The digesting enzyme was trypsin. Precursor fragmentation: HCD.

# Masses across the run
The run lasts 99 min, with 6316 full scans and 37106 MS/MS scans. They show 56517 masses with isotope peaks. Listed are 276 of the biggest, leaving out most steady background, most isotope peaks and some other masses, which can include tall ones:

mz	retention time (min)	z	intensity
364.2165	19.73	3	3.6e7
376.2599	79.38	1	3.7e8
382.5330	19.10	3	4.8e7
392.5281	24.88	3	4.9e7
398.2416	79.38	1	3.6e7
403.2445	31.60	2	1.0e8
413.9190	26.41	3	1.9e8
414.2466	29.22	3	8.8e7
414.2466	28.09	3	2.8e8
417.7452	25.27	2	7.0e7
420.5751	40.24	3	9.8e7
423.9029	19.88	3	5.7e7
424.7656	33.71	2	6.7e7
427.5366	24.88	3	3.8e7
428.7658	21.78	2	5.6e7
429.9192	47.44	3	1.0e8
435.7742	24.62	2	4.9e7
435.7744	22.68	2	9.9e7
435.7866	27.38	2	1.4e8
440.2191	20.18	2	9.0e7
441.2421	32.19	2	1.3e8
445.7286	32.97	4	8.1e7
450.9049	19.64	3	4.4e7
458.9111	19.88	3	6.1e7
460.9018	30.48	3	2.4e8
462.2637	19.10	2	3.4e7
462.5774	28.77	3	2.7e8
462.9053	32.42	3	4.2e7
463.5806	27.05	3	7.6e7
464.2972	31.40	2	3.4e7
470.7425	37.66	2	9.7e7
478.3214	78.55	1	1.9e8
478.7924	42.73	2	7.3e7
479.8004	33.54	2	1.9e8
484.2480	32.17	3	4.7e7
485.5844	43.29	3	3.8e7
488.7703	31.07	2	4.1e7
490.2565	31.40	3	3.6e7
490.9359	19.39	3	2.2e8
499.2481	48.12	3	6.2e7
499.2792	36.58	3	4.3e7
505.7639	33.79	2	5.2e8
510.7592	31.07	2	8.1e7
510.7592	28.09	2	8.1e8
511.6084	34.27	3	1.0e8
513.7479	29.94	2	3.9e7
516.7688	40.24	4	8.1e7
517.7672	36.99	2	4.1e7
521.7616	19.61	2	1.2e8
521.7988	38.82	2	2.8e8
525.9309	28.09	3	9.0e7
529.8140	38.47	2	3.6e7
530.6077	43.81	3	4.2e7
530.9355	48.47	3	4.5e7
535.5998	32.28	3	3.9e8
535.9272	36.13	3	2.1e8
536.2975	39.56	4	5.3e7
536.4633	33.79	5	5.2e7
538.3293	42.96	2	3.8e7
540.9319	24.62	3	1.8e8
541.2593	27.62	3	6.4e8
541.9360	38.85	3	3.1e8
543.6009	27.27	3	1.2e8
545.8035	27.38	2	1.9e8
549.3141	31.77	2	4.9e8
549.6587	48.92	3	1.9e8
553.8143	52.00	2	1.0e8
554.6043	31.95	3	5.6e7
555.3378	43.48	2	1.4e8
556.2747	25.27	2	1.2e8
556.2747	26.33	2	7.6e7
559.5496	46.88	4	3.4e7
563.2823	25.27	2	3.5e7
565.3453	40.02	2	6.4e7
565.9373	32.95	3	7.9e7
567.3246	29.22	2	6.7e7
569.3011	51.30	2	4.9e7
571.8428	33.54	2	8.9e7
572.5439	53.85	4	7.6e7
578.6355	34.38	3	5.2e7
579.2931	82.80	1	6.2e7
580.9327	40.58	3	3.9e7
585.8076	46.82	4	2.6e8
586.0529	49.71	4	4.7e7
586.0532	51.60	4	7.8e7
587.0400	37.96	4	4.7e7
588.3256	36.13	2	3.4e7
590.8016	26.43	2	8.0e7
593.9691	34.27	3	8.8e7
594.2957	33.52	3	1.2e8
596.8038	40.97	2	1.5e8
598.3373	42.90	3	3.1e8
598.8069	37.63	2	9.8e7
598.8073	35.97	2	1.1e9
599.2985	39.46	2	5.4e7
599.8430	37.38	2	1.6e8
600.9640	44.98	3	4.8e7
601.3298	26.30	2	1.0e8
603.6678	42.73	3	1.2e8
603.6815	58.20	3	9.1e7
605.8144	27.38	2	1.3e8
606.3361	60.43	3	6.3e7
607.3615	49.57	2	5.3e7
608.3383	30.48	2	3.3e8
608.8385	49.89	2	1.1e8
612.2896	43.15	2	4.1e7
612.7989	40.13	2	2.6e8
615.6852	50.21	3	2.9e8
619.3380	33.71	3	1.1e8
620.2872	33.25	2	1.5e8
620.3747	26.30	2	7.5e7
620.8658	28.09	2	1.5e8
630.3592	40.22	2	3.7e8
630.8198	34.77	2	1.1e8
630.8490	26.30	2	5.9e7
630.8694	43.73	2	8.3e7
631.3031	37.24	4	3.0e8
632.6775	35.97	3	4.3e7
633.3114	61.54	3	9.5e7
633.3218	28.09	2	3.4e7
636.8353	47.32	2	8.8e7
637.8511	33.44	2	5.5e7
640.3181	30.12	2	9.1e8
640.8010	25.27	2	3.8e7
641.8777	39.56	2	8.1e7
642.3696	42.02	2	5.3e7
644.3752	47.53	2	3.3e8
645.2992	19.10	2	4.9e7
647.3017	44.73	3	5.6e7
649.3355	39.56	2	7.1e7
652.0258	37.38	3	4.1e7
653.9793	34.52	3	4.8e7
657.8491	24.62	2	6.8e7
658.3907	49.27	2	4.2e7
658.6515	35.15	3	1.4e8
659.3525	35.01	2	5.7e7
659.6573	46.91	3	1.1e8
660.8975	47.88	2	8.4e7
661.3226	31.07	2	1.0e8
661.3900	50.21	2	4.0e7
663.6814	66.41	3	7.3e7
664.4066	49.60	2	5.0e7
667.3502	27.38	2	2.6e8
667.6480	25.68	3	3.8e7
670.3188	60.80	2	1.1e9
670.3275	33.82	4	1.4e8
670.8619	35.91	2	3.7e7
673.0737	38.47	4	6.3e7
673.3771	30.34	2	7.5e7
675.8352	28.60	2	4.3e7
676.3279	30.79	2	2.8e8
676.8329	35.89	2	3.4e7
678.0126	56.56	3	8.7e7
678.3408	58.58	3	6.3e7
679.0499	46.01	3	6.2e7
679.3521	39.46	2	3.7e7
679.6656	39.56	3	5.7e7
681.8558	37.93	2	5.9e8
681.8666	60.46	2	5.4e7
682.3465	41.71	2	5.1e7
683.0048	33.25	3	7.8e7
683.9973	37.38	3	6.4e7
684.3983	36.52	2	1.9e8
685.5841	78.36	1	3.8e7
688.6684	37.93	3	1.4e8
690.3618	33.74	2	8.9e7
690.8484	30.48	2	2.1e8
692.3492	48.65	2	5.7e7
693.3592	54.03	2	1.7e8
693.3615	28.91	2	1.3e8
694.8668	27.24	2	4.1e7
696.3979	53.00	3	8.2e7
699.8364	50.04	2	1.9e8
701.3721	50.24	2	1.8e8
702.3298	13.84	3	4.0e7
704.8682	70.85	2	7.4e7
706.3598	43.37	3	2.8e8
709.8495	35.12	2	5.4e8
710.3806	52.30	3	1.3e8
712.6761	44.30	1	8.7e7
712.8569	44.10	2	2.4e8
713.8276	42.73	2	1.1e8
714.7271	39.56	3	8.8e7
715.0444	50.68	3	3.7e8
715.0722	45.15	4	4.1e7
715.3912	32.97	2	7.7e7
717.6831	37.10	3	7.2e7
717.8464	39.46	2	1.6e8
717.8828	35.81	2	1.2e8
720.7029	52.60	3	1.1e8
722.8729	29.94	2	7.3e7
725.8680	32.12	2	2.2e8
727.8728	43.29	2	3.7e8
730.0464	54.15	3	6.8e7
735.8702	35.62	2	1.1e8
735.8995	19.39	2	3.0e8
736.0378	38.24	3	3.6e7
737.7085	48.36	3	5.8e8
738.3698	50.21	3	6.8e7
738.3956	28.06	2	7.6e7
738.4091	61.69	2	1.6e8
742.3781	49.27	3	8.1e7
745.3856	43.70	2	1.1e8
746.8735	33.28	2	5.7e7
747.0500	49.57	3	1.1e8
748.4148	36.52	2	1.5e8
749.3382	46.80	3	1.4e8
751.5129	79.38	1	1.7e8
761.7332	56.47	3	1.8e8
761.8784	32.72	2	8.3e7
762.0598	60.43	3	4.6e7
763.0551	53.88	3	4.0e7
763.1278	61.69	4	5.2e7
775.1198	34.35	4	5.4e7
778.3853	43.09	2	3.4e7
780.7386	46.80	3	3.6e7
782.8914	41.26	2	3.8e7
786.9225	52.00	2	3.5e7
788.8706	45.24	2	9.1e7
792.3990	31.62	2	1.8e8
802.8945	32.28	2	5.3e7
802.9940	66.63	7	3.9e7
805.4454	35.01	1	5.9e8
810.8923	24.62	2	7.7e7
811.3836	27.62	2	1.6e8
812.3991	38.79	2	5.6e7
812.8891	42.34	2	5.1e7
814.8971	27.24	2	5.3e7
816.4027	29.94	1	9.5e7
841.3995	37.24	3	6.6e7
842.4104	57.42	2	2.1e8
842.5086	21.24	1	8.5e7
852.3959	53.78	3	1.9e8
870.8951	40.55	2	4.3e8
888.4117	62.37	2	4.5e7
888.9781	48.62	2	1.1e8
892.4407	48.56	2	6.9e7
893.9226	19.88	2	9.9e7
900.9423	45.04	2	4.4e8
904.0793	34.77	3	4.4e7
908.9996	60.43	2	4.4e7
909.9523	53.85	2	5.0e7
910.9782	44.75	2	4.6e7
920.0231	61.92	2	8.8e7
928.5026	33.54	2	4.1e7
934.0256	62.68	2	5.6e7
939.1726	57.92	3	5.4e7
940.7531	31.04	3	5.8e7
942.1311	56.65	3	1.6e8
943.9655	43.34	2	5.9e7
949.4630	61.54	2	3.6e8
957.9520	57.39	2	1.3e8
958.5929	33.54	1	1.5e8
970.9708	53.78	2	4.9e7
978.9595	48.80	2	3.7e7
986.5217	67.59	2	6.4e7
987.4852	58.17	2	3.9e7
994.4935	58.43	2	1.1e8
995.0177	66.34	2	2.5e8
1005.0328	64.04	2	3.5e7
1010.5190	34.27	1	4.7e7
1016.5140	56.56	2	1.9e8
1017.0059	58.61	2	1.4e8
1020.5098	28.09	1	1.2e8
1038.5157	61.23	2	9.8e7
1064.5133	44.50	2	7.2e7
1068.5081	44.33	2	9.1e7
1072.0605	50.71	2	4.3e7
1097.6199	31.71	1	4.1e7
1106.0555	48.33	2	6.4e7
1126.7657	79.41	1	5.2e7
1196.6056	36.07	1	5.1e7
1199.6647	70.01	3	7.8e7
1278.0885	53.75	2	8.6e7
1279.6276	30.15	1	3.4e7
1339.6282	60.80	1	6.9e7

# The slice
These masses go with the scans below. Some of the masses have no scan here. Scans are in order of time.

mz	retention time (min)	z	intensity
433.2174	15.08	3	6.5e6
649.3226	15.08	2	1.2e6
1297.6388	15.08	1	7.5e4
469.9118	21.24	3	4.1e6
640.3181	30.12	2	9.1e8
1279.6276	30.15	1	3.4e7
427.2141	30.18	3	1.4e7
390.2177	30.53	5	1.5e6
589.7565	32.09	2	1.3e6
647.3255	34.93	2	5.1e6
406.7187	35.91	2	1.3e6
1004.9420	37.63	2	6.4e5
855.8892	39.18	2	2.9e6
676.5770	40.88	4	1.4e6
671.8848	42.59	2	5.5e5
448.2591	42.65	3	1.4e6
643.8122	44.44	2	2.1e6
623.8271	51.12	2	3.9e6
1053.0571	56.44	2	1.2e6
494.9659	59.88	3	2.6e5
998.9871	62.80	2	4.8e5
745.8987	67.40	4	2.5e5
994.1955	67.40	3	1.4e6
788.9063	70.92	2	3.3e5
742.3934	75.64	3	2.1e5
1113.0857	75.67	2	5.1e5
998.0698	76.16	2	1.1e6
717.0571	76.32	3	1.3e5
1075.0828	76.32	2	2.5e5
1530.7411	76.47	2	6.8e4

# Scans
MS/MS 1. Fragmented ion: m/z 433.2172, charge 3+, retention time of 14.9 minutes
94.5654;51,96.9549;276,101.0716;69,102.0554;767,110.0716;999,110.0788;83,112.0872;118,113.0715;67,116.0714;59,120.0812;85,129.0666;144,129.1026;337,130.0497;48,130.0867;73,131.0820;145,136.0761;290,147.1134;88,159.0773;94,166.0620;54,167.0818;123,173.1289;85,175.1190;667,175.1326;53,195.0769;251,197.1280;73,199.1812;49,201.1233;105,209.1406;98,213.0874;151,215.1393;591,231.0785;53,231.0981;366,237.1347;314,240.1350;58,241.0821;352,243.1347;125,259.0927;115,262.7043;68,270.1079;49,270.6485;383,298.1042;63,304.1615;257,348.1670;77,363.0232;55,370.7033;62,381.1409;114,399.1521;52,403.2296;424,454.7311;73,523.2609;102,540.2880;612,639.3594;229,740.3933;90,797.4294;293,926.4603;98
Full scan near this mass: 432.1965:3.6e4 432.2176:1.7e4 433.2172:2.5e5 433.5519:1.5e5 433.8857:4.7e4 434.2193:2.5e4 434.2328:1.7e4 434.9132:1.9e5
Leading candidate: LEEEGTVHVER - 0.99
Ions assigned:
* 102.0554 = imm E
* 110.0716 = imm H
* 112.0872 = imm R-NH3
* 131.0820 = GT-CO internal
* 159.0773 = GT internal
* 173.1289 = TV-CO internal
* 175.1190 = y1
* 201.1233 = TV internal
* 209.1406 = VH-CO internal
* 215.1393 = a2
* 231.0981 = EE-CO internal
* 237.1347 = VH internal
* 241.0821 = EE-H2O internal
* 243.1347 = b2
* 259.0927 = EE internal
* 270.6485 = y4^2
* 304.1615 = y2
* 370.7033 = y6^2
* 403.2296 = y3
* 454.7311 = y8-H2O^2
* 523.2609 = y4-NH3
* 540.2880 = y4
* 639.3594 = y5
* 740.3933 = y6
* 797.4294 = y7
* 926.4603 = y8

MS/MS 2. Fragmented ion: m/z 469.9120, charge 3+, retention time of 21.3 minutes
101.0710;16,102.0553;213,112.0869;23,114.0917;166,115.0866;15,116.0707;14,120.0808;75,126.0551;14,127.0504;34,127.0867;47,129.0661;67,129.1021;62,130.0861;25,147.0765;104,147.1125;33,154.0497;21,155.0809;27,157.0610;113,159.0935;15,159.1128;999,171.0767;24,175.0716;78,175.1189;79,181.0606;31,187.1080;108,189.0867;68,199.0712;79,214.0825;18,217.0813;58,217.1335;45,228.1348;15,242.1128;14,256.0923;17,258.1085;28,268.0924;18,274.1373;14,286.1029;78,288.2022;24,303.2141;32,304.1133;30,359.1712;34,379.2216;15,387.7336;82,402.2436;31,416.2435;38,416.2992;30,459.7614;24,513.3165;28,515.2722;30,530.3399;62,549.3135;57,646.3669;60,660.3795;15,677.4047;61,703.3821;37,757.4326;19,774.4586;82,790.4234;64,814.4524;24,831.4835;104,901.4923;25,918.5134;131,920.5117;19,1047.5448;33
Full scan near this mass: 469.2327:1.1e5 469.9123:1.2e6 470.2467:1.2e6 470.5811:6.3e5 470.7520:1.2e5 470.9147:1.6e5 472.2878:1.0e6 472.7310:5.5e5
Leading candidate: SVSSESK[Carbamidomethyl]PFNLR - 0.70
Ions assigned:
* 102.0553 = imm E
* 112.0869 = imm R-NH3
* 120.0808 = imm F
* 147.0765 = SS-CO internal
* 157.0610 = SS-H2O internal
* 159.1128 = a2
* 175.0716 = SS internal
* 175.1189 = y1
* 187.1080 = b2
* 189.0867 = SE-CO internal
* 199.0712 = SE-H2O internal
* 217.0813 = SE internal
* 228.1348 = NL internal
* 274.1373 = b3
* 286.1029 = SSE-H2O internal
* 288.2022 = y2
* 304.1133 = SSE internal
* 359.1712 = PFN internal
* 402.2436 = y3
* 416.2435 = y6^2
* 459.7614 = y7^2
* 515.2722 = y8-H2O^2
* 549.3135 = y4
* 646.3669 = y5
* 814.4524 = y6-NH3
* 831.4835 = y6
* 901.4923 = y7-NH3
* 918.5134 = y7
* 1047.5448 = y8

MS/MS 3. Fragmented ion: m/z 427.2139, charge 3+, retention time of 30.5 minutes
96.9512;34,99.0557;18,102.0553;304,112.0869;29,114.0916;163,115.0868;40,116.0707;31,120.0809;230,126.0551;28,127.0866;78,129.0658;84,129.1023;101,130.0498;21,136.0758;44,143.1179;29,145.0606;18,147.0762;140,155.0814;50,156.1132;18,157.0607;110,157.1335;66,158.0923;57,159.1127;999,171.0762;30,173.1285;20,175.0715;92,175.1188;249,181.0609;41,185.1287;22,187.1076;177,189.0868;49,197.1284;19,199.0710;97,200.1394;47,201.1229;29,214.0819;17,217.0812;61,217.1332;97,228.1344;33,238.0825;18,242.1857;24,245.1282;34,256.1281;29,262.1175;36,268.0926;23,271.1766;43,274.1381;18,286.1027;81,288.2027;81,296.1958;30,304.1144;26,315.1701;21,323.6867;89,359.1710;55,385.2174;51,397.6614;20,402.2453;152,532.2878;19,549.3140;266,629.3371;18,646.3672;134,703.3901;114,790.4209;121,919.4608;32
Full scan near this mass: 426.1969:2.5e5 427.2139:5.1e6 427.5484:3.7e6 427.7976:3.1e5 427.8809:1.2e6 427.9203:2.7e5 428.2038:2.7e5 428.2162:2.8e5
Leading candidate: SVSSESGPFNLR - 0.99
Ions assigned:
* 102.0553 = imm E
* 112.0869 = imm R-NH3
* 120.0809 = imm F
* 127.0866 = GP-CO internal
* 145.0606 = SG internal
* 147.0762 = SS-CO internal
* 155.0814 = GP internal
* 157.0607 = SS-H2O internal
* 158.0923 = y1-NH3
* 159.1127 = a2
* 175.0715 = SS internal
* 175.1188 = y1
* 187.1076 = b2
* 189.0868 = SE-CO internal
* 199.0710 = SE-H2O internal
* 200.1394 = NL-CO internal
* 217.0812 = SE internal
* 217.1332 = PF-CO internal
* 228.1344 = NL internal
* 245.1282 = PF internal
* 256.1281 = b3-H2O
* 262.1175 = FN internal
* 271.1766 = y2-NH3
* 274.1381 = b3
* 286.1027 = SSE-H2O internal
* 288.2027 = y2
* 304.1144 = SSE internal
* 315.1701 = y5-NH3^2
* 323.6867 = y5^2
* 359.1710 = PFN internal
* 385.2174 = y3-NH3
* 402.2453 = y3
* 532.2878 = y4-NH3
* 549.3140 = y4
* 629.3371 = y5-NH3
* 646.3672 = y5
* 703.3901 = y6
* 790.4209 = y7
* 919.4608 = y8

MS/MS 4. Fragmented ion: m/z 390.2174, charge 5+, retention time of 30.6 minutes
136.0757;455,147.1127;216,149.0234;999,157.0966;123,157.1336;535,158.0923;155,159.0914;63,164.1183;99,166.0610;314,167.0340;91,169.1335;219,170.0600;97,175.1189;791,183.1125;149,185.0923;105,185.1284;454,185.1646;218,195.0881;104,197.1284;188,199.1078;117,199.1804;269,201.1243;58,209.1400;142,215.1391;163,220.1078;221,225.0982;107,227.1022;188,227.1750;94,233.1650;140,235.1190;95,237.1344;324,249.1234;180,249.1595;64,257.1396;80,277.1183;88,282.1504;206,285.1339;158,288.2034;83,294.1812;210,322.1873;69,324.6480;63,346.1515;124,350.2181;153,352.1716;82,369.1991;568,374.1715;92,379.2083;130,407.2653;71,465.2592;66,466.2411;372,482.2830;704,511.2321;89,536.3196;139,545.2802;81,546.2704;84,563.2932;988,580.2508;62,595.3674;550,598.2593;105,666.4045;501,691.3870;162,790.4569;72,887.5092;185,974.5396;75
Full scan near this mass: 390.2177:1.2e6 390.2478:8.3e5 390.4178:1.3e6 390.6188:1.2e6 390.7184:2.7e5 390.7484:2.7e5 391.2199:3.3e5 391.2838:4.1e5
Leading candidate: IIVHPEFHSPVKPSGFR - 0.99
Ions assigned:
* 158.0923 = y1-NH3
* 175.1189 = y1
* 199.1804 = a2
* 227.1750 = b2
* 282.1504 = y5^2
* 322.1873 = y2
* 350.2181 = IVH internal
* 374.1715 = PEF internal
* 379.2083 = y3
* 466.2411 = y4
* 511.2321 = HPEF internal
* 545.2802 = y5-H2O
* 546.2704 = y5-NH3
* 563.2932 = y5
* 598.2593 = PEFHS internal
* 691.3870 = y6
* 790.4569 = y7
* 887.5092 = y8
* 974.5396 = y9

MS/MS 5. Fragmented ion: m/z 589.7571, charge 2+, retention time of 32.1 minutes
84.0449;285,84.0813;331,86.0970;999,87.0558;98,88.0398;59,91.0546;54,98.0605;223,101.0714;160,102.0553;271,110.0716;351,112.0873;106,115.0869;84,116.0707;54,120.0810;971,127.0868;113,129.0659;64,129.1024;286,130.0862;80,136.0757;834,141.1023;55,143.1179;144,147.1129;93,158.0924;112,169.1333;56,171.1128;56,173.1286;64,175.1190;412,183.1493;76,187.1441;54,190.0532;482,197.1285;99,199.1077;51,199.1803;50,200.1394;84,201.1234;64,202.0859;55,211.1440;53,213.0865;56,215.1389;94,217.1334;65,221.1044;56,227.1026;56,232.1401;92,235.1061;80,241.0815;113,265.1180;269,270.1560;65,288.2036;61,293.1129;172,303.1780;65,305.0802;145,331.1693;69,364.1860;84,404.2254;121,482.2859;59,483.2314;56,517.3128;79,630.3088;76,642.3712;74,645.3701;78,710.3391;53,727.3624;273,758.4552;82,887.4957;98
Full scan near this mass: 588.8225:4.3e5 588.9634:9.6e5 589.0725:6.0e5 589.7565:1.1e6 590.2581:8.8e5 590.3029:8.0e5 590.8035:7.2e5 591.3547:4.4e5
Leading candidate: [Acetyl]-M[Oxidation]DFPFNHGR - 0.99
Ions assigned:
* 87.0558 = imm N
* 88.0398 = imm D
* 110.0716 = imm H
* 112.0873 = imm R-NH3
* 120.0810 = imm F
* 158.0924 = y1-NH3
* 175.1190 = y1
* 190.0532 = b1
* 232.1401 = y2
* 241.0815 = b2-CH4SO
* 305.0802 = b2
* 364.1860 = y6^2
* 630.3088 = y5
* 710.3391 = y6-NH3
* 727.3624 = y6

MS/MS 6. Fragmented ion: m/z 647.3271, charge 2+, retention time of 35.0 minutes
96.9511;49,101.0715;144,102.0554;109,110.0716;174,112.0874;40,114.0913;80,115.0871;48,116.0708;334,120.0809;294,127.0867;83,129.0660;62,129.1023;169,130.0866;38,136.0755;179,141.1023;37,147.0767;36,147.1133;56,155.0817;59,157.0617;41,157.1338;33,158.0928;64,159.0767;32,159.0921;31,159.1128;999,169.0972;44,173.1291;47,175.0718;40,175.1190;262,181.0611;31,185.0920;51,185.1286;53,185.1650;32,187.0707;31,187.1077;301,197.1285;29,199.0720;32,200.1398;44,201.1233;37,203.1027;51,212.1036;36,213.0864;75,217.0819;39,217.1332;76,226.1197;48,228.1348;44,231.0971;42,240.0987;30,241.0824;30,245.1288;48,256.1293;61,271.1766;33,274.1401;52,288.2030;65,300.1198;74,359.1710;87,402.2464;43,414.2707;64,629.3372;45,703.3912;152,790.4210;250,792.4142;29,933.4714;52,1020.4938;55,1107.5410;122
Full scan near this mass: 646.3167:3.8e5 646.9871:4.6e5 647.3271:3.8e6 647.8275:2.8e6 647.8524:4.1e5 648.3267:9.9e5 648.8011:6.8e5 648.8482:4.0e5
Relative to scan 3, the neutral mass is about 14.02 Da heavier. Recurring here: scan 3's b2, b3, y1, y2, y3, y6 and y7. Shifted by that mass: that scan's y8 to 933.4714.
Leading candidate: SVSSE[Methyl]SGPFNLR - 0.90
Ions assigned:
* 112.0874 = imm R-NH3
* 120.0809 = imm F
* 127.0867 = GP-CO internal
* 147.0767 = SS-CO internal
* 155.0817 = GP internal
* 157.0617 = SS-H2O internal
* 158.0928 = y1-NH3
* 159.1128 = a2
* 169.0972 = b2-H2O
* 175.0718 = SS internal
* 175.1190 = y1
* 187.1077 = b2
* 200.1398 = NL-CO internal
* 203.1027 = SE[Methyl]-CO internal
* 213.0864 = SE[Methyl]-H2O internal
* 217.1332 = PF-CO internal
* 228.1348 = NL internal
* 231.0971 = SE[Methyl] internal
* 245.1288 = PF internal
* 256.1293 = b3-H2O
* 271.1766 = y2-NH3
* 274.1401 = b3
* 288.2030 = y2
* 359.1710 = PFN internal
* 402.2464 = y3
* 629.3372 = y5-NH3
* 703.3912 = y6
* 790.4210 = y7
* 933.4714 = y8
* 1107.5410 = y10

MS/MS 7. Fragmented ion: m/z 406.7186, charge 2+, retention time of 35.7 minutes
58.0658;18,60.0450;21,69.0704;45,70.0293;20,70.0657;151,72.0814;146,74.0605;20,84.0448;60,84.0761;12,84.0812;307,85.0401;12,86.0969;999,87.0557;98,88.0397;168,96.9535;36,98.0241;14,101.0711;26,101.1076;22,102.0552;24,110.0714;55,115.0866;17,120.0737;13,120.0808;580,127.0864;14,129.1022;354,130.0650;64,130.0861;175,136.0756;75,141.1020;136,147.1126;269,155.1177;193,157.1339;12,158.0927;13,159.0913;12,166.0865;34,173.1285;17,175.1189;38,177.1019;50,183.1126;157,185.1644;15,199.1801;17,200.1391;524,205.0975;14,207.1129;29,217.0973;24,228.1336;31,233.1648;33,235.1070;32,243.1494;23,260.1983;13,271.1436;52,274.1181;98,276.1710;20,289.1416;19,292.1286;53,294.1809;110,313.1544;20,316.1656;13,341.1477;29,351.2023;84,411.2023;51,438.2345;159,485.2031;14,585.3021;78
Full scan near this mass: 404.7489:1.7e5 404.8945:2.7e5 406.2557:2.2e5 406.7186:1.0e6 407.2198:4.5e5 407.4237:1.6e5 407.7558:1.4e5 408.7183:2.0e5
Leading candidate: NIFSGFK - 0.98
Ions assigned:
* 60.0450 = imm S
* 84.0812 = imm K-NH3
* 86.0969 = imm L/I
* 87.0557 = a1
* 101.1076 = imm K
* 120.0808 = imm F
* 129.1022 = y1-H2O
* 130.0861 = y1-NH3
* 147.1126 = y1
* 177.1019 = GF-CO internal
* 200.1391 = a2
* 205.0975 = GF internal
* 207.1129 = FS-CO internal
* 217.0973 = FS-H2O internal
* 228.1336 = b2
* 235.1070 = FS internal
* 274.1181 = FSG-H2O internal
* 276.1710 = y2-H2O
* 292.1286 = FSG internal
* 294.1809 = y2
* 351.2023 = y3
* 438.2345 = y4
* 585.3021 = y5

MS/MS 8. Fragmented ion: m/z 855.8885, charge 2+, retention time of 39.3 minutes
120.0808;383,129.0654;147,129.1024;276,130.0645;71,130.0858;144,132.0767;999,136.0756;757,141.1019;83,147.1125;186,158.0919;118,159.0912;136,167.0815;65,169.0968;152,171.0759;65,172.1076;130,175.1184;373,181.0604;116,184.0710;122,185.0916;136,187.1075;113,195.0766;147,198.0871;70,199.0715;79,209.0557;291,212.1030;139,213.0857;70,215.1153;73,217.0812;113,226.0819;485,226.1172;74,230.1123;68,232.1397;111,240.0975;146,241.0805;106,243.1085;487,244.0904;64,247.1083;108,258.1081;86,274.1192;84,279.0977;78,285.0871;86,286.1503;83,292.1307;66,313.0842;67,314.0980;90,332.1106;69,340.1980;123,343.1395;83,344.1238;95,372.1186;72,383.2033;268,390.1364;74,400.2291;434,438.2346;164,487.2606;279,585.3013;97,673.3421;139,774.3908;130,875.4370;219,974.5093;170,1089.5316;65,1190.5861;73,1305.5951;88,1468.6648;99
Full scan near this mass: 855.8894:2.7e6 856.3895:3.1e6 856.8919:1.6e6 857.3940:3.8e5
Leading candidate: NQYDTDVTTWSPAGR - 0.99
Ions assigned:
* 129.0654 = AG internal
* 136.0756 = imm Y
* 141.1019 = PA-CO internal
* 158.0919 = y1-NH3
* 159.0912 = imm W
* 167.0815 = SP-H2O internal
* 169.0968 = PA internal
* 175.1184 = y1
* 185.0916 = SP internal
* 199.0715 = DT-H2O internal
* 215.1153 = a2
* 217.0812 = DT internal
* 226.0819 = b2-NH3
* 226.1172 = PAG internal
* 232.1397 = y2
* 243.1085 = b2
* 274.1192 = WS internal
* 279.0977 = YD internal
* 286.1503 = y3-NH3
* 292.1307 = QY internal
* 314.0980 = DTD-H2O internal
* 332.1106 = DTD internal
* 383.2033 = y4-NH3
* 400.2291 = y4
* 487.2606 = y5
* 673.3421 = y6
* 774.3908 = y7
* 875.4370 = y8
* 974.5093 = y9
* 1089.5316 = y10
* 1190.5861 = y11
* 1305.5951 = y12
* 1468.6648 = y13

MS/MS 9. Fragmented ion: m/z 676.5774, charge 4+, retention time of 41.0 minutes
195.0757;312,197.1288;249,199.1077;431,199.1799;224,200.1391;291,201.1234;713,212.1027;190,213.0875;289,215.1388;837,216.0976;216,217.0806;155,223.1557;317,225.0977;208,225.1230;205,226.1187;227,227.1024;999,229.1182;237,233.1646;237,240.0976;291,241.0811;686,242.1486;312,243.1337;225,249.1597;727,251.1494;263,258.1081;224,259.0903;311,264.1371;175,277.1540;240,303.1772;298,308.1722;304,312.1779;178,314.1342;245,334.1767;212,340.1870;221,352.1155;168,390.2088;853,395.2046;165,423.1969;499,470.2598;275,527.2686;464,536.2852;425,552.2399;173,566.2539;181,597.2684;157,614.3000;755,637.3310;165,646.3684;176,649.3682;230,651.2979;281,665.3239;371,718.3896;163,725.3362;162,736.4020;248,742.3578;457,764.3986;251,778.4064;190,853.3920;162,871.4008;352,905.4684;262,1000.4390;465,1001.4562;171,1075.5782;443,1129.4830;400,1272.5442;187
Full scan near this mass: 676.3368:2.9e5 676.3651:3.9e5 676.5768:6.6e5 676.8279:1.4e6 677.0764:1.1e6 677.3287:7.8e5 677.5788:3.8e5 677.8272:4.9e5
Leading candidate: not identified

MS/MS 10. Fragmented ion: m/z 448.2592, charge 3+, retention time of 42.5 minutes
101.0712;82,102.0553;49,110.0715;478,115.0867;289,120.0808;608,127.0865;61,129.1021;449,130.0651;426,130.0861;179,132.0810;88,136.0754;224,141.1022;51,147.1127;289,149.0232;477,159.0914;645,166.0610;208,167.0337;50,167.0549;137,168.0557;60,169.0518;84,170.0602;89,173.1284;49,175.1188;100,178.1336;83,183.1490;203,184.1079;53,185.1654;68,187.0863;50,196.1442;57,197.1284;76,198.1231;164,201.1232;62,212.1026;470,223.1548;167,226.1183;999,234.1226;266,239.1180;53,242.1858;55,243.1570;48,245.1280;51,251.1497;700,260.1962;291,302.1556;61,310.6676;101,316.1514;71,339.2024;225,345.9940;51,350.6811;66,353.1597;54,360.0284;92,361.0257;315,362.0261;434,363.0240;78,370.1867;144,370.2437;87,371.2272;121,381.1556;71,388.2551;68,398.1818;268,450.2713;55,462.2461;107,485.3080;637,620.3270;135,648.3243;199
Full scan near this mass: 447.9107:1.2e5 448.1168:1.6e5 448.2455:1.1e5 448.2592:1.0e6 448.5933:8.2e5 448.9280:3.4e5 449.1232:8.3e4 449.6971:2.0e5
Leading candidate: LHPNWPIPQLK - 0.99
Ions assigned:
* 101.0712 = imm Q
* 110.0715 = imm H
* 129.1021 = y1-H2O
* 130.0861 = y1-NH3
* 147.1127 = y1
* 159.0914 = imm W
* 223.1548 = a2
* 242.1858 = y2-H2O
* 243.1570 = y4^2
* 251.1497 = b2
* 260.1962 = y2
* 316.1514 = b5-NH3^2
* 339.2024 = IPQ internal
* 370.2437 = y3-H2O
* 371.2272 = y3-NH3
* 388.2551 = y3
* 398.1818 = PNW internal
* 462.2461 = b4
* 485.3080 = y4
* 620.3270 = a5
* 648.3243 = b5

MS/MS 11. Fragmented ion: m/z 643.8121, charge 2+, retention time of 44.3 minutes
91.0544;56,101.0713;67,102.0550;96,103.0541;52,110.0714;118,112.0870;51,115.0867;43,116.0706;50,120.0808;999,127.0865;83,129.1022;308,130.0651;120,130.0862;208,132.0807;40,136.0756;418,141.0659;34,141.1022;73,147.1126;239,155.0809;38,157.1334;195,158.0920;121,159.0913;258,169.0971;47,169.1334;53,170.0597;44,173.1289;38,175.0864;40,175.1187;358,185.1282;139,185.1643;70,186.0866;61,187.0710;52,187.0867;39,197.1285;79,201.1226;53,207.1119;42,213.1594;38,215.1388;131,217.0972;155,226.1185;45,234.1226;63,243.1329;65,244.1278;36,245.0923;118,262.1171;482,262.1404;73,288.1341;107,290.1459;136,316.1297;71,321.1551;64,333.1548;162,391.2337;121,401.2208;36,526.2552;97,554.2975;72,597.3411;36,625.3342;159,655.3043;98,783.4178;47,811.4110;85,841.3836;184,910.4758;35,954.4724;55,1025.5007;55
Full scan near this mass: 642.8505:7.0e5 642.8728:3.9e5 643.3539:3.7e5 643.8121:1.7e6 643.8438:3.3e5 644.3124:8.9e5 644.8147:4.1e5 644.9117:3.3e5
Leading candidate: FNALWESTYR - 0.99
Ions assigned:
* 102.0550 = imm E
* 112.0870 = imm R-NH3
* 120.0808 = imm F
* 136.0756 = imm Y
* 157.1334 = AL-CO internal
* 158.0920 = y1-NH3
* 159.0913 = imm W
* 175.1187 = y1
* 185.1282 = AL internal
* 186.0866 = NA internal
* 234.1226 = a2
* 245.0923 = b2-NH3
* 262.1171 = b2
* 316.1297 = b3-NH3
* 321.1551 = y2-NH3
* 333.1548 = b3
* 526.2552 = y4
* 655.3043 = y5
* 841.3836 = y6
* 954.4724 = y7
* 1025.5007 = y8

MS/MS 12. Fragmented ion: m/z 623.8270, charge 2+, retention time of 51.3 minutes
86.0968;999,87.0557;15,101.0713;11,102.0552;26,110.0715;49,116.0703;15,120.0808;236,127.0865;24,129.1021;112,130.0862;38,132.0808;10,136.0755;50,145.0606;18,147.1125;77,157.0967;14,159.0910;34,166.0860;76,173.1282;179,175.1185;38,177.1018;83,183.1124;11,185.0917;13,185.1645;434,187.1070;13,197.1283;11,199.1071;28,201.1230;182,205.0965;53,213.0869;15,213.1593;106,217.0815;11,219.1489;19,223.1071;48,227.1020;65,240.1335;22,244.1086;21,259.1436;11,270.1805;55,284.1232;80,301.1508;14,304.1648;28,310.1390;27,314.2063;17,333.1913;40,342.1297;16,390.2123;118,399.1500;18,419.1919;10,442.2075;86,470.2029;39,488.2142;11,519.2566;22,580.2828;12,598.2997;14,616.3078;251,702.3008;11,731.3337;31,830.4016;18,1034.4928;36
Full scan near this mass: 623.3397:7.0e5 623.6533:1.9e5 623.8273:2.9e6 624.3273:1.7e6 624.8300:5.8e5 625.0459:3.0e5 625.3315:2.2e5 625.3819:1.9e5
Leading candidate: IVGFVDPEGWK - 0.99
Ions assigned:
* 86.0968 = imm L/I
* 102.0552 = imm E
* 120.0808 = imm F
* 129.1021 = y1-H2O
* 130.0862 = y1-NH3
* 147.1125 = y1
* 157.0967 = VG internal
* 159.0910 = imm W
* 177.1018 = GF-CO internal
* 185.0917 = DP-CO internal
* 185.1645 = a2
* 199.1071 = PE-CO internal
* 205.0965 = GF internal
* 213.0869 = DP internal
* 213.1593 = b2
* 227.1020 = PE internal
* 244.1086 = GW internal
* 270.1805 = b3
* 284.1232 = PEG internal
* 304.1648 = VGF internal
* 333.1913 = y2
* 342.1297 = DPE internal
* 390.2123 = y3
* 399.1500 = DPEG internal
* 419.1919 = GFVD internal
* 470.2029 = PEGW internal
* 519.2566 = y4
* 598.2997 = y5-H2O
* 616.3078 = y5
* 731.3337 = y6
* 830.4016 = y7
* 1034.4928 = y9

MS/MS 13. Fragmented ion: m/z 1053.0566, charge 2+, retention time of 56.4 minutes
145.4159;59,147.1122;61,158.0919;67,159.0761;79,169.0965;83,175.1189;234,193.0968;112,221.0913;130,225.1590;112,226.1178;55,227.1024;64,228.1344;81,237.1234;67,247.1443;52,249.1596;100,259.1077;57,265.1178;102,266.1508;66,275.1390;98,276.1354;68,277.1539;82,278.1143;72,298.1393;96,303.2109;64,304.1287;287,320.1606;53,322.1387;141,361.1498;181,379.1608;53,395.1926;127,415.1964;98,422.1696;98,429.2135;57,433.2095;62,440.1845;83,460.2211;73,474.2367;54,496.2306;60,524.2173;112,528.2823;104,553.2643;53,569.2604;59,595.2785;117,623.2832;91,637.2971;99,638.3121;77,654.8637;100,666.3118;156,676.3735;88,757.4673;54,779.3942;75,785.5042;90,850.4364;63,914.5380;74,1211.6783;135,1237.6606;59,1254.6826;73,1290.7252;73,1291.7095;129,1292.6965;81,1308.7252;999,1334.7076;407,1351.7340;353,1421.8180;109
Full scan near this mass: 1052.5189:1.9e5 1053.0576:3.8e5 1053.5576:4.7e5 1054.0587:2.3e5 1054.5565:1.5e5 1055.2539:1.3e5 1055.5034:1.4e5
Leading candidate: no peptide assigned

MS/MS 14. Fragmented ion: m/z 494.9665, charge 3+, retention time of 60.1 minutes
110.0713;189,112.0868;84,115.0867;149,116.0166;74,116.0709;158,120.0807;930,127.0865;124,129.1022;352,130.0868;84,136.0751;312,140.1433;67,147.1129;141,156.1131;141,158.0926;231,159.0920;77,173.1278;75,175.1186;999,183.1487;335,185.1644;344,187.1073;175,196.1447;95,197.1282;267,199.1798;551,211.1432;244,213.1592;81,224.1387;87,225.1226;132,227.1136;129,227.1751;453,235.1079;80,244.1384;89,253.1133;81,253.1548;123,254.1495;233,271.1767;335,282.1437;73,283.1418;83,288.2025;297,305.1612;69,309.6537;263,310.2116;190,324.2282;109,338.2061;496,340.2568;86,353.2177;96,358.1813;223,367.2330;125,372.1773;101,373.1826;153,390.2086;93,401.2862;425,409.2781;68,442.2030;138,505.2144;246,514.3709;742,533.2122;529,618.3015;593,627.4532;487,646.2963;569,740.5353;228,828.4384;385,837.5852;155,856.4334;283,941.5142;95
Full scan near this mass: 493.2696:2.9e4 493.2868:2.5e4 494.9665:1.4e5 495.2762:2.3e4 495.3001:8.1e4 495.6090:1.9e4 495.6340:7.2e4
Leading candidate: SREC[Carbamidomethyl]LPLILIIR - 0.50; or SREC[Carbamidomethyl]LPLILILR - 0.50
Ions assigned (best match):
* 112.0868 = imm R-NH3
* 158.0926 = y1-NH3
* 175.1186 = y1
* 227.1136 = b2-NH3
* 244.1384 = b2
* 271.1767 = y2-NH3
* 288.2025 = y2
* 324.2282 = LPL internal
* 340.2568 = LIL internal
* 372.1773 = b6^2
* 373.1826 = b3
* 401.2862 = y3
* 505.2144 = a4
* 514.3709 = y4
* 533.2122 = b4
* 618.3015 = a5
* 627.4532 = y5
* 646.2963 = b5
* 740.5353 = y6
* 828.4384 = a7
* 837.5852 = y7
* 856.4334 = b7

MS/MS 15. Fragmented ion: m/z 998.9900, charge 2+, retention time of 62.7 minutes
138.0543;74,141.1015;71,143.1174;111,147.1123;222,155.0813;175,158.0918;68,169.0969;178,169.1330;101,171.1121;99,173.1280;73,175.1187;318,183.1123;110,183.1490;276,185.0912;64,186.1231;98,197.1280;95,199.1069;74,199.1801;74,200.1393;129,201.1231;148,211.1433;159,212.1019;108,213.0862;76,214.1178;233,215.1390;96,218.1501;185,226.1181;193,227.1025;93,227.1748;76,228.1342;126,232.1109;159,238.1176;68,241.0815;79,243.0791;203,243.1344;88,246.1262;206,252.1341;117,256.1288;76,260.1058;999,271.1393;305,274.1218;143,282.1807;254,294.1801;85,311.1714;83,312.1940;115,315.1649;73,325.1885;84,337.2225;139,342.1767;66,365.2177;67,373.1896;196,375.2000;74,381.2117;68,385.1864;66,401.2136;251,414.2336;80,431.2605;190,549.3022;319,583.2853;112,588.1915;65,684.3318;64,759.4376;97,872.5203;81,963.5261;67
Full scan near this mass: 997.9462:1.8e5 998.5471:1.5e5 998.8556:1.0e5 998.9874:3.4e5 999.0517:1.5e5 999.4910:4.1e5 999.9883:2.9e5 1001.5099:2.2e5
Leading candidate: no confident match

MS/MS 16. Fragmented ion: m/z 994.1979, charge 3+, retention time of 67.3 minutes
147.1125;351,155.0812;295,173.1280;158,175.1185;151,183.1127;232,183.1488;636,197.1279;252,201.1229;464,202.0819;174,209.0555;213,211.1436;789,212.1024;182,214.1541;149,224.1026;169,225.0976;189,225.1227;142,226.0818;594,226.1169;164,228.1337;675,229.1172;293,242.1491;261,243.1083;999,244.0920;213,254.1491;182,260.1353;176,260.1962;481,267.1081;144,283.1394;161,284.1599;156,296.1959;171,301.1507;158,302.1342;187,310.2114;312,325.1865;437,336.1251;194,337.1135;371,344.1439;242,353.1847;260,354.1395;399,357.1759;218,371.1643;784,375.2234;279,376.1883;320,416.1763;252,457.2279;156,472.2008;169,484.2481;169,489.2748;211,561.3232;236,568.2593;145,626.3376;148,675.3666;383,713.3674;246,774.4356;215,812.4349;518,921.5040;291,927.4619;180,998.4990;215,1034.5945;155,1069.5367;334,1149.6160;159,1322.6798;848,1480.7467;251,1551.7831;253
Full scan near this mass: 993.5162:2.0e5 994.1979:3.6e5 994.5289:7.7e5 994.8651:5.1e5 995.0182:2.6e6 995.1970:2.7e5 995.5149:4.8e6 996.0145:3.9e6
Leading candidate: LNPLVSTLSLYDIAGTPGVAADVSHINSR - 0.99
Ions assigned:
* 175.1185 = y1
* 228.1337 = b2
* 242.1491 = IAG internal
* 254.1491 = PGV internal
* 302.1342 = DVS internal
* 310.2114 = PLV internal
* 325.1865 = b3
* 357.1759 = DIAG internal
* 489.2748 = y4
* 626.3376 = y5
* 713.3674 = y6
* 812.4349 = y7
* 927.4619 = y8
* 998.4990 = y9
* 1069.5367 = y10
* 1322.6798 = y13
* 1480.7467 = y15
* 1551.7831 = y16
Further peaks fit a co-eluting peptide: NQQLQDLDLFVNSVDLK, charge 2, m/z 995.02; its peaks: y1 147.1125, b2 243.1083, y2 260.1962, b3 371.1643, y3 375.2234, b4 484.2481, y5 561.3232, y6 675.3666, y7 774.4356, y8 921.5040, y10 1149.6160

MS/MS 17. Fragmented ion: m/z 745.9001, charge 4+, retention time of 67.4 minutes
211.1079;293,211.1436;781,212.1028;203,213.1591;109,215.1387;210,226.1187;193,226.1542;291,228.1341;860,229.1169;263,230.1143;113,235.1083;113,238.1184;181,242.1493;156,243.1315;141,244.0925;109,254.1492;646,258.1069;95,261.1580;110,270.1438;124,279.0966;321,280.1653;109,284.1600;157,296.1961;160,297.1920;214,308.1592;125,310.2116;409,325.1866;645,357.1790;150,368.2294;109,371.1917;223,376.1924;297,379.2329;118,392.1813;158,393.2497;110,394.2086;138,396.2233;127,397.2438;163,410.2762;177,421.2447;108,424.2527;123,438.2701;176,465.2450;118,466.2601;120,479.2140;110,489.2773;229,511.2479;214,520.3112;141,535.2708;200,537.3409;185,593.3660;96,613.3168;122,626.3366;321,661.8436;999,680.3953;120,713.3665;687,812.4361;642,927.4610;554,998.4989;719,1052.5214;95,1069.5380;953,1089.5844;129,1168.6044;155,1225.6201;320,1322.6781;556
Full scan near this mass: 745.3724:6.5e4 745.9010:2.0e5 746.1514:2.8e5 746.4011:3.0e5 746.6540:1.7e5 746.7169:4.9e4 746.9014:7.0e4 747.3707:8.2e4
The same neutral mass as scan 16, at another charge and at about the same time. The peaks in common include scan 16's y4, y5, y6, y7, y8, y9, y10 and y13.
Leading candidate: LNPLVSTLSLYDIAGTPGVAADVSHINSR - 0.99
Ions assigned:
* 211.1079 = b2-NH3
* 211.1436 = PL internal
* 212.1028 = NP internal
* 213.1591 = LV internal
* 215.1387 = TL internal
* 228.1341 = b2
* 229.1169 = DI internal
* 230.1143 = AGT internal
* 242.1493 = IAG internal
* 254.1492 = PGV internal
* 258.1069 = AAD internal
* 279.0966 = YD internal
* 297.1920 = a3
* 308.1592 = b3-NH3
* 310.2116 = PLV internal
* 325.1866 = b3
* 357.1790 = DIAG internal
* 376.1924 = y3
* 392.1813 = LYD internal
* 396.2233 = PGVAA internal
* 397.2438 = PLVS internal
* 410.2762 = a4
* 421.2447 = b4-NH3
* 424.2527 = NPLV internal
* 438.2701 = b4
* 479.2140 = SLYD internal
* 489.2773 = y4
* 511.2479 = PGVAAD internal
* 520.3112 = b5-NH3
* 535.2708 = y10^2
* 537.3409 = b5
* 613.3168 = y12^2
* 626.3366 = y5
* 661.8436 = y13^2
* 713.3665 = y6
* 812.4361 = y7
* 927.4610 = y8
* 998.4989 = y9
* 1069.5380 = y10
* 1168.6044 = y11
* 1225.6201 = y12
* 1322.6781 = y13

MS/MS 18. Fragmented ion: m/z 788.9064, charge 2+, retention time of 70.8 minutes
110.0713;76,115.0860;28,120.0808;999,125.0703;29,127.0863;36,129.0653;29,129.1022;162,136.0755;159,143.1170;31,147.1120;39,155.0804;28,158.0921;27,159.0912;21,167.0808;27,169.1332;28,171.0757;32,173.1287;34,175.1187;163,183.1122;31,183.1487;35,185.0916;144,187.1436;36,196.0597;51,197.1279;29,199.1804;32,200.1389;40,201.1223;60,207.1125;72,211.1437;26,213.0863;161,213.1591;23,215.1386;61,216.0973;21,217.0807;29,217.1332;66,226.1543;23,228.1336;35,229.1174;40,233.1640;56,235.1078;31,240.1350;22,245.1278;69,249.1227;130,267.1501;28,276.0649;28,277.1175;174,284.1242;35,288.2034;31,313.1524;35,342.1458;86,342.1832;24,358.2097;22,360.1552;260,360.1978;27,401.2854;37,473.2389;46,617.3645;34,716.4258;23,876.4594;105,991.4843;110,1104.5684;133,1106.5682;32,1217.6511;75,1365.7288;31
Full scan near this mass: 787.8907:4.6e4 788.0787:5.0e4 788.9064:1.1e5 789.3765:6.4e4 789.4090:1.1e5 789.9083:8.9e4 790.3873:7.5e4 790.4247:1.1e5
Leading candidate: DPFLLDC[Carbamidomethyl]VSEIIR - 0.99
Ions assigned:
* 120.0808 = imm F
* 158.0921 = y1-NH3
* 175.1187 = y1
* 185.0916 = a2
* 201.1223 = LD-CO internal
* 213.0863 = b2
* 217.0807 = SE internal
* 217.1332 = PF-CO internal
* 229.1174 = LD internal
* 245.1278 = PF internal
* 276.0649 = DC[Carbamidomethyl] internal
* 288.2034 = y2
* 342.1458 = b3-H2O
* 358.2097 = PFL internal
* 360.1552 = b3
* 401.2854 = y3
* 473.2389 = b4
* 617.3645 = y5
* 716.4258 = y6
* 876.4594 = y7
* 991.4843 = y8
* 1104.5684 = y9
* 1217.6511 = y10

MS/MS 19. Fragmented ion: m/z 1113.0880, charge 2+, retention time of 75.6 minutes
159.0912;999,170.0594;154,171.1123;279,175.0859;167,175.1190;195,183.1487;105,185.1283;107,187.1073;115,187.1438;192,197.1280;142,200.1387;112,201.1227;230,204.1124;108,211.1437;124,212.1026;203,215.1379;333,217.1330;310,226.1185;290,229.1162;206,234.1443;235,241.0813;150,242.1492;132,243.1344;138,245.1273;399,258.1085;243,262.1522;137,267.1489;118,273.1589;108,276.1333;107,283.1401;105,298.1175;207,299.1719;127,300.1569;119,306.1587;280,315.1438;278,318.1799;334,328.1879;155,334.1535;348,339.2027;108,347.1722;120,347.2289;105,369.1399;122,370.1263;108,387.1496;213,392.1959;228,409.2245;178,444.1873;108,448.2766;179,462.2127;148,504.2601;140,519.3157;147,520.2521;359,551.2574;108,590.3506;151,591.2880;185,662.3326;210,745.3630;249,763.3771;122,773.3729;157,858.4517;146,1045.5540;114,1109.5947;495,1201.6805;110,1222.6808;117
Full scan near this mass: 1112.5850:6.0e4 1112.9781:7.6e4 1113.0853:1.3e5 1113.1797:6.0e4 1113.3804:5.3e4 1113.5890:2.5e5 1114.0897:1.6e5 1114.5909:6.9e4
Leading candidate: GIFWQEEIIPFFQAATLSK - 0.99
Ions assigned:
* 159.0912 = imm W
* 171.1123 = b2
* 234.1443 = y2
* 318.1799 = b3
* 347.1722 = FQA internal
* 347.2289 = y3
* 369.1399 = QEE-H2O internal
* 387.1496 = QEE internal
* 392.1959 = PFF internal
* 444.1873 = WQE internal
* 448.2766 = y4
* 462.2127 = FWQ internal
* 504.2601 = b4
* 519.3157 = y5
* 520.2521 = PFFQ internal
* 590.3506 = y6
* 591.2880 = PFFQA internal
* 662.3326 = PFFQAA internal
* 1109.5947 = y10
* 1222.6808 = y11

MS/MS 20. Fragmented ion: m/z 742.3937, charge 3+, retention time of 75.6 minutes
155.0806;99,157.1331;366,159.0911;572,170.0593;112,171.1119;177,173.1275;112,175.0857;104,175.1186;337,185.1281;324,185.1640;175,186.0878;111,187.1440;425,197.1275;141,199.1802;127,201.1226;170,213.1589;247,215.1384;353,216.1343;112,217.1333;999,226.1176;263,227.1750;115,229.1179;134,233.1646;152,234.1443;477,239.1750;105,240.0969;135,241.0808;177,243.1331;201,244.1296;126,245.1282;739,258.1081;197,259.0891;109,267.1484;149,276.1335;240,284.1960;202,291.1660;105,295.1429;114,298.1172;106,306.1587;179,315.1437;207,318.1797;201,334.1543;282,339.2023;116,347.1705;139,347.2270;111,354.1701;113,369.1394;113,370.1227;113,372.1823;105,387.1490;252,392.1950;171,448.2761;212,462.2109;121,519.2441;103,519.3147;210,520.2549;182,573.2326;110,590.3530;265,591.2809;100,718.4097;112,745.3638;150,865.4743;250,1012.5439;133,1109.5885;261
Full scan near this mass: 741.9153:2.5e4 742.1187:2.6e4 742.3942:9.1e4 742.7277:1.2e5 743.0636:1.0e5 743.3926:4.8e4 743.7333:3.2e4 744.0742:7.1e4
Same neutral mass as scan 19, in a different charge state and at about the same time. Recurring here: scan 19's b2, b3, y2, y3, y4, y5, y6 and y10.
Leading candidate: GIFWQEEIIPFFQAATLSK - 0.99
Ions assigned:
* 159.0911 = imm W
* 171.1119 = b2
* 216.1343 = y2-H2O
* 226.1176 = AAT-H2O internal
* 234.1443 = y2
* 244.1296 = AAT internal
* 318.1797 = b3
* 347.1705 = FQA internal
* 347.2270 = y3
* 369.1394 = QEE-H2O internal
* 387.1490 = QEE internal
* 392.1950 = PFF internal
* 448.2761 = y4
* 462.2109 = FWQ internal
* 519.3147 = y5
* 520.2549 = PFFQ internal
* 573.2326 = WQEE internal
* 590.3530 = y6
* 718.4097 = y7
* 865.4743 = y8
* 1012.5439 = y9
* 1109.5885 = y10

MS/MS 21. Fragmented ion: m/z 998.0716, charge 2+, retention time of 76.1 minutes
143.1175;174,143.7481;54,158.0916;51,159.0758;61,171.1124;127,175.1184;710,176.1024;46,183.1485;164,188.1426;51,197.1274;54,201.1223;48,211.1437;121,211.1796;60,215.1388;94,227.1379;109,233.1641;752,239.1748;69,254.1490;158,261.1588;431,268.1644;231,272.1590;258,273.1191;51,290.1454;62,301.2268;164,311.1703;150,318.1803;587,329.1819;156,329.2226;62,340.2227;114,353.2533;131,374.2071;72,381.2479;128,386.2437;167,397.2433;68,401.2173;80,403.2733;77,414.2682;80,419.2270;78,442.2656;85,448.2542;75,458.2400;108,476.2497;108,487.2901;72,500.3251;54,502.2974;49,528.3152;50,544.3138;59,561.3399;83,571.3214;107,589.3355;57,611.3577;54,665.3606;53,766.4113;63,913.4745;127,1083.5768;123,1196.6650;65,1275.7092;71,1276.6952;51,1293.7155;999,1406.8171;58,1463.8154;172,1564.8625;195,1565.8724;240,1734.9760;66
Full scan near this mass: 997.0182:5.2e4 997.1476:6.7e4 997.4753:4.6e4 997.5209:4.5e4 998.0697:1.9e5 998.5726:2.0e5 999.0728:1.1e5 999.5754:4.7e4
Leading candidate: FIGITGLPLGIFTYVLDR - 0.99
Ions assigned:
* 143.1175 = IG-CO internal
* 158.0916 = y1-NH3
* 159.0758 = TG internal
* 171.1124 = IG internal
* 175.1184 = y1
* 183.1485 = LP-CO internal
* 197.1274 = IT-H2O internal
* 211.1437 = LP internal
* 215.1388 = IT internal
* 233.1641 = a2
* 254.1490 = GIT-H2O internal
* 261.1588 = b2
* 268.1644 = GLP internal
* 272.1590 = GIT internal
* 273.1191 = y2-NH3
* 290.1454 = y2
* 318.1803 = b3
* 329.1819 = GITG internal
* 381.2479 = GLPL internal
* 419.2270 = GIFT internal
* 502.2974 = y4
* 528.3152 = PLGIF internal
* 561.3399 = a6
* 571.3214 = b6-H2O
* 589.3355 = b6
* 665.3606 = y5
* 766.4113 = y6
* 913.4745 = y7
* 1083.5768 = y9
* 1196.6650 = y10
* 1275.7092 = y11-H2O
* 1276.6952 = y11-NH3
* 1293.7155 = y11
* 1463.8154 = y13
* 1564.8625 = y14
* 1565.8724 = y14 iso1
* 1734.9760 = y16

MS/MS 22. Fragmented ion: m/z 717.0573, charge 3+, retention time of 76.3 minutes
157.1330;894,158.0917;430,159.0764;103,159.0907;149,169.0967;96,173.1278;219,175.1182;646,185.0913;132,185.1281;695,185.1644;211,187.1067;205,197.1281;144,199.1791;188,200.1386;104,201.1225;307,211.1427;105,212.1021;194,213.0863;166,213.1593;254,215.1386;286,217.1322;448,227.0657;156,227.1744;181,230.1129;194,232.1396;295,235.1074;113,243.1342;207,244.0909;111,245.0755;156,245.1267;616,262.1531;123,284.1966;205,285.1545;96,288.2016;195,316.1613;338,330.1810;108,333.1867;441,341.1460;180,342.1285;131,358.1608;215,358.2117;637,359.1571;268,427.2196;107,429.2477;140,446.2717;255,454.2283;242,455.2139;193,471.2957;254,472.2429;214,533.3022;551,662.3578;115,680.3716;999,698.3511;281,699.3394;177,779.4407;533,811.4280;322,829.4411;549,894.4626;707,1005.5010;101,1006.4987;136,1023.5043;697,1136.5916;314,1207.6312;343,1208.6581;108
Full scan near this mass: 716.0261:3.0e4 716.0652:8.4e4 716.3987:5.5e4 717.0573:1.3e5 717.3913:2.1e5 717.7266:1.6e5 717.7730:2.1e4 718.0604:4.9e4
Leading candidate: QTELPFLLAIEDVFSITGR - 0.99
Ions assigned:
* 157.1330 = LA-CO internal
* 158.0917 = y1-NH3
* 159.0764 = TG internal
* 173.1278 = SI-CO internal
* 175.1182 = y1
* 185.1281 = LA internal
* 197.1281 = IT-H2O internal
* 199.1791 = LL-CO internal
* 201.1225 = SI internal
* 211.1427 = LP internal
* 212.1021 = b2-H2O
* 213.0863 = b2-NH3
* 215.1386 = IT internal
* 217.1322 = PF-CO internal
* 227.0657 = ED-H2O internal
* 227.1744 = LL internal
* 230.1129 = b2
* 232.1396 = y2
* 235.1074 = FS internal
* 243.1342 = EL internal
* 245.0755 = ED internal
* 245.1267 = PF internal
* 316.1613 = y3-NH3
* 333.1867 = y3
* 341.1460 = b3-H2O
* 342.1285 = b3-NH3
* 358.1608 = IED internal
* 358.2117 = LPF internal
* 359.1571 = b3
* 429.2477 = y4-NH3
* 446.2717 = y4
* 454.2283 = b4-H2O
* 455.2139 = b4-NH3
* 471.2957 = LPFL internal
* 472.2429 = b4
* 533.3022 = y5
* 662.3578 = y6-H2O
* 680.3716 = y6
* 698.3511 = b6-H2O
* 699.3394 = b6-NH3
* 779.4407 = y7
* 811.4280 = b7-H2O
* 829.4411 = b7
* 894.4626 = y8
* 1005.5010 = y9-H2O
* 1023.5043 = y9
* 1136.5916 = y10
* 1207.6312 = y11

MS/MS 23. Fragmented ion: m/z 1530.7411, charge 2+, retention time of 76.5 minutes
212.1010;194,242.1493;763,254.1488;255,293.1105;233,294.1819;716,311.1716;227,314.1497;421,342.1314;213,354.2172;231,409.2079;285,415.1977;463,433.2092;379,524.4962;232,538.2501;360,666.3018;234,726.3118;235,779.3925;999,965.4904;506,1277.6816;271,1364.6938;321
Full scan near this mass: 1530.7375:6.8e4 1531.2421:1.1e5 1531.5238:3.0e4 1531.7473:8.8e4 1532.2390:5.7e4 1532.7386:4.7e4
Leading candidate: NDPSFTYEETVQTAISALQSVLQEDFK - 0.90
Ions assigned:
* 242.1493 = LQ internal
* 293.1105 = YE internal
* 294.1819 = y2
* 409.2079 = y3
* 433.2092 = PSFT internal
* 538.2501 = y4
* 666.3018 = y5
* 779.3925 = y6
* 965.4904 = y8
* 1277.6816 = y11
* 1364.6938 = y12

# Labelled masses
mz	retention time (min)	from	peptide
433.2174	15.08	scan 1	LEEEGTVHVER
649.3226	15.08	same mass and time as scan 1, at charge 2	LEEEGTVHVER
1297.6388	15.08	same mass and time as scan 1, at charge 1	LEEEGTVHVER
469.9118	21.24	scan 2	SVSSESK[Carbamidomethyl]PFNLR (uncertain)
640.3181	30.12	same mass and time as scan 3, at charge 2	SVSSESGPFNLR
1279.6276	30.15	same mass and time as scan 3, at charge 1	SVSSESGPFNLR
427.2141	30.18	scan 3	SVSSESGPFNLR
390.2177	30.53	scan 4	IIVHPEFHSPVKPSGFR
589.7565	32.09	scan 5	[Acetyl]-M[Oxidation]DFPFNHGR
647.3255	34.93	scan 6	SVSSE[Methyl]SGPFNLR
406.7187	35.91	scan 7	NIFSGFK
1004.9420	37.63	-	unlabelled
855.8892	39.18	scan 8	NQYDTDVTTWSPAGR
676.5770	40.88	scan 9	unlabelled
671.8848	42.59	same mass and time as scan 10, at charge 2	LHPNWPIPQLK
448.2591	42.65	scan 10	LHPNWPIPQLK
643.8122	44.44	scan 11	FNALWESTYR
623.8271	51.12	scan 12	IVGFVDPEGWK
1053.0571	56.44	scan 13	unlabelled
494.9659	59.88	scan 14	SREC[Carbamidomethyl]LPLILIIR (I or L uncertain)
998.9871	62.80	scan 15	unlabelled
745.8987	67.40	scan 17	LNPLVSTLSLYDIAGTPGVAADVSHINSR
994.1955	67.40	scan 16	LNPLVSTLSLYDIAGTPGVAADVSHINSR
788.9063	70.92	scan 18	DPFLLDC[Carbamidomethyl]VSEIIR
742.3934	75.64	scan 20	GIFWQEEIIPFFQAATLSK
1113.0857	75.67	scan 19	GIFWQEEIIPFFQAATLSK
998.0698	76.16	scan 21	FIGITGLPLGIFTYVLDR
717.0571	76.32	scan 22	QTELPFLLAIEDVFSITGR
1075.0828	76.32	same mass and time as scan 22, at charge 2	QTELPFLLAIEDVFSITGR
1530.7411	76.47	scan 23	NDPSFTYEETVQTAISALQSVLQEDFK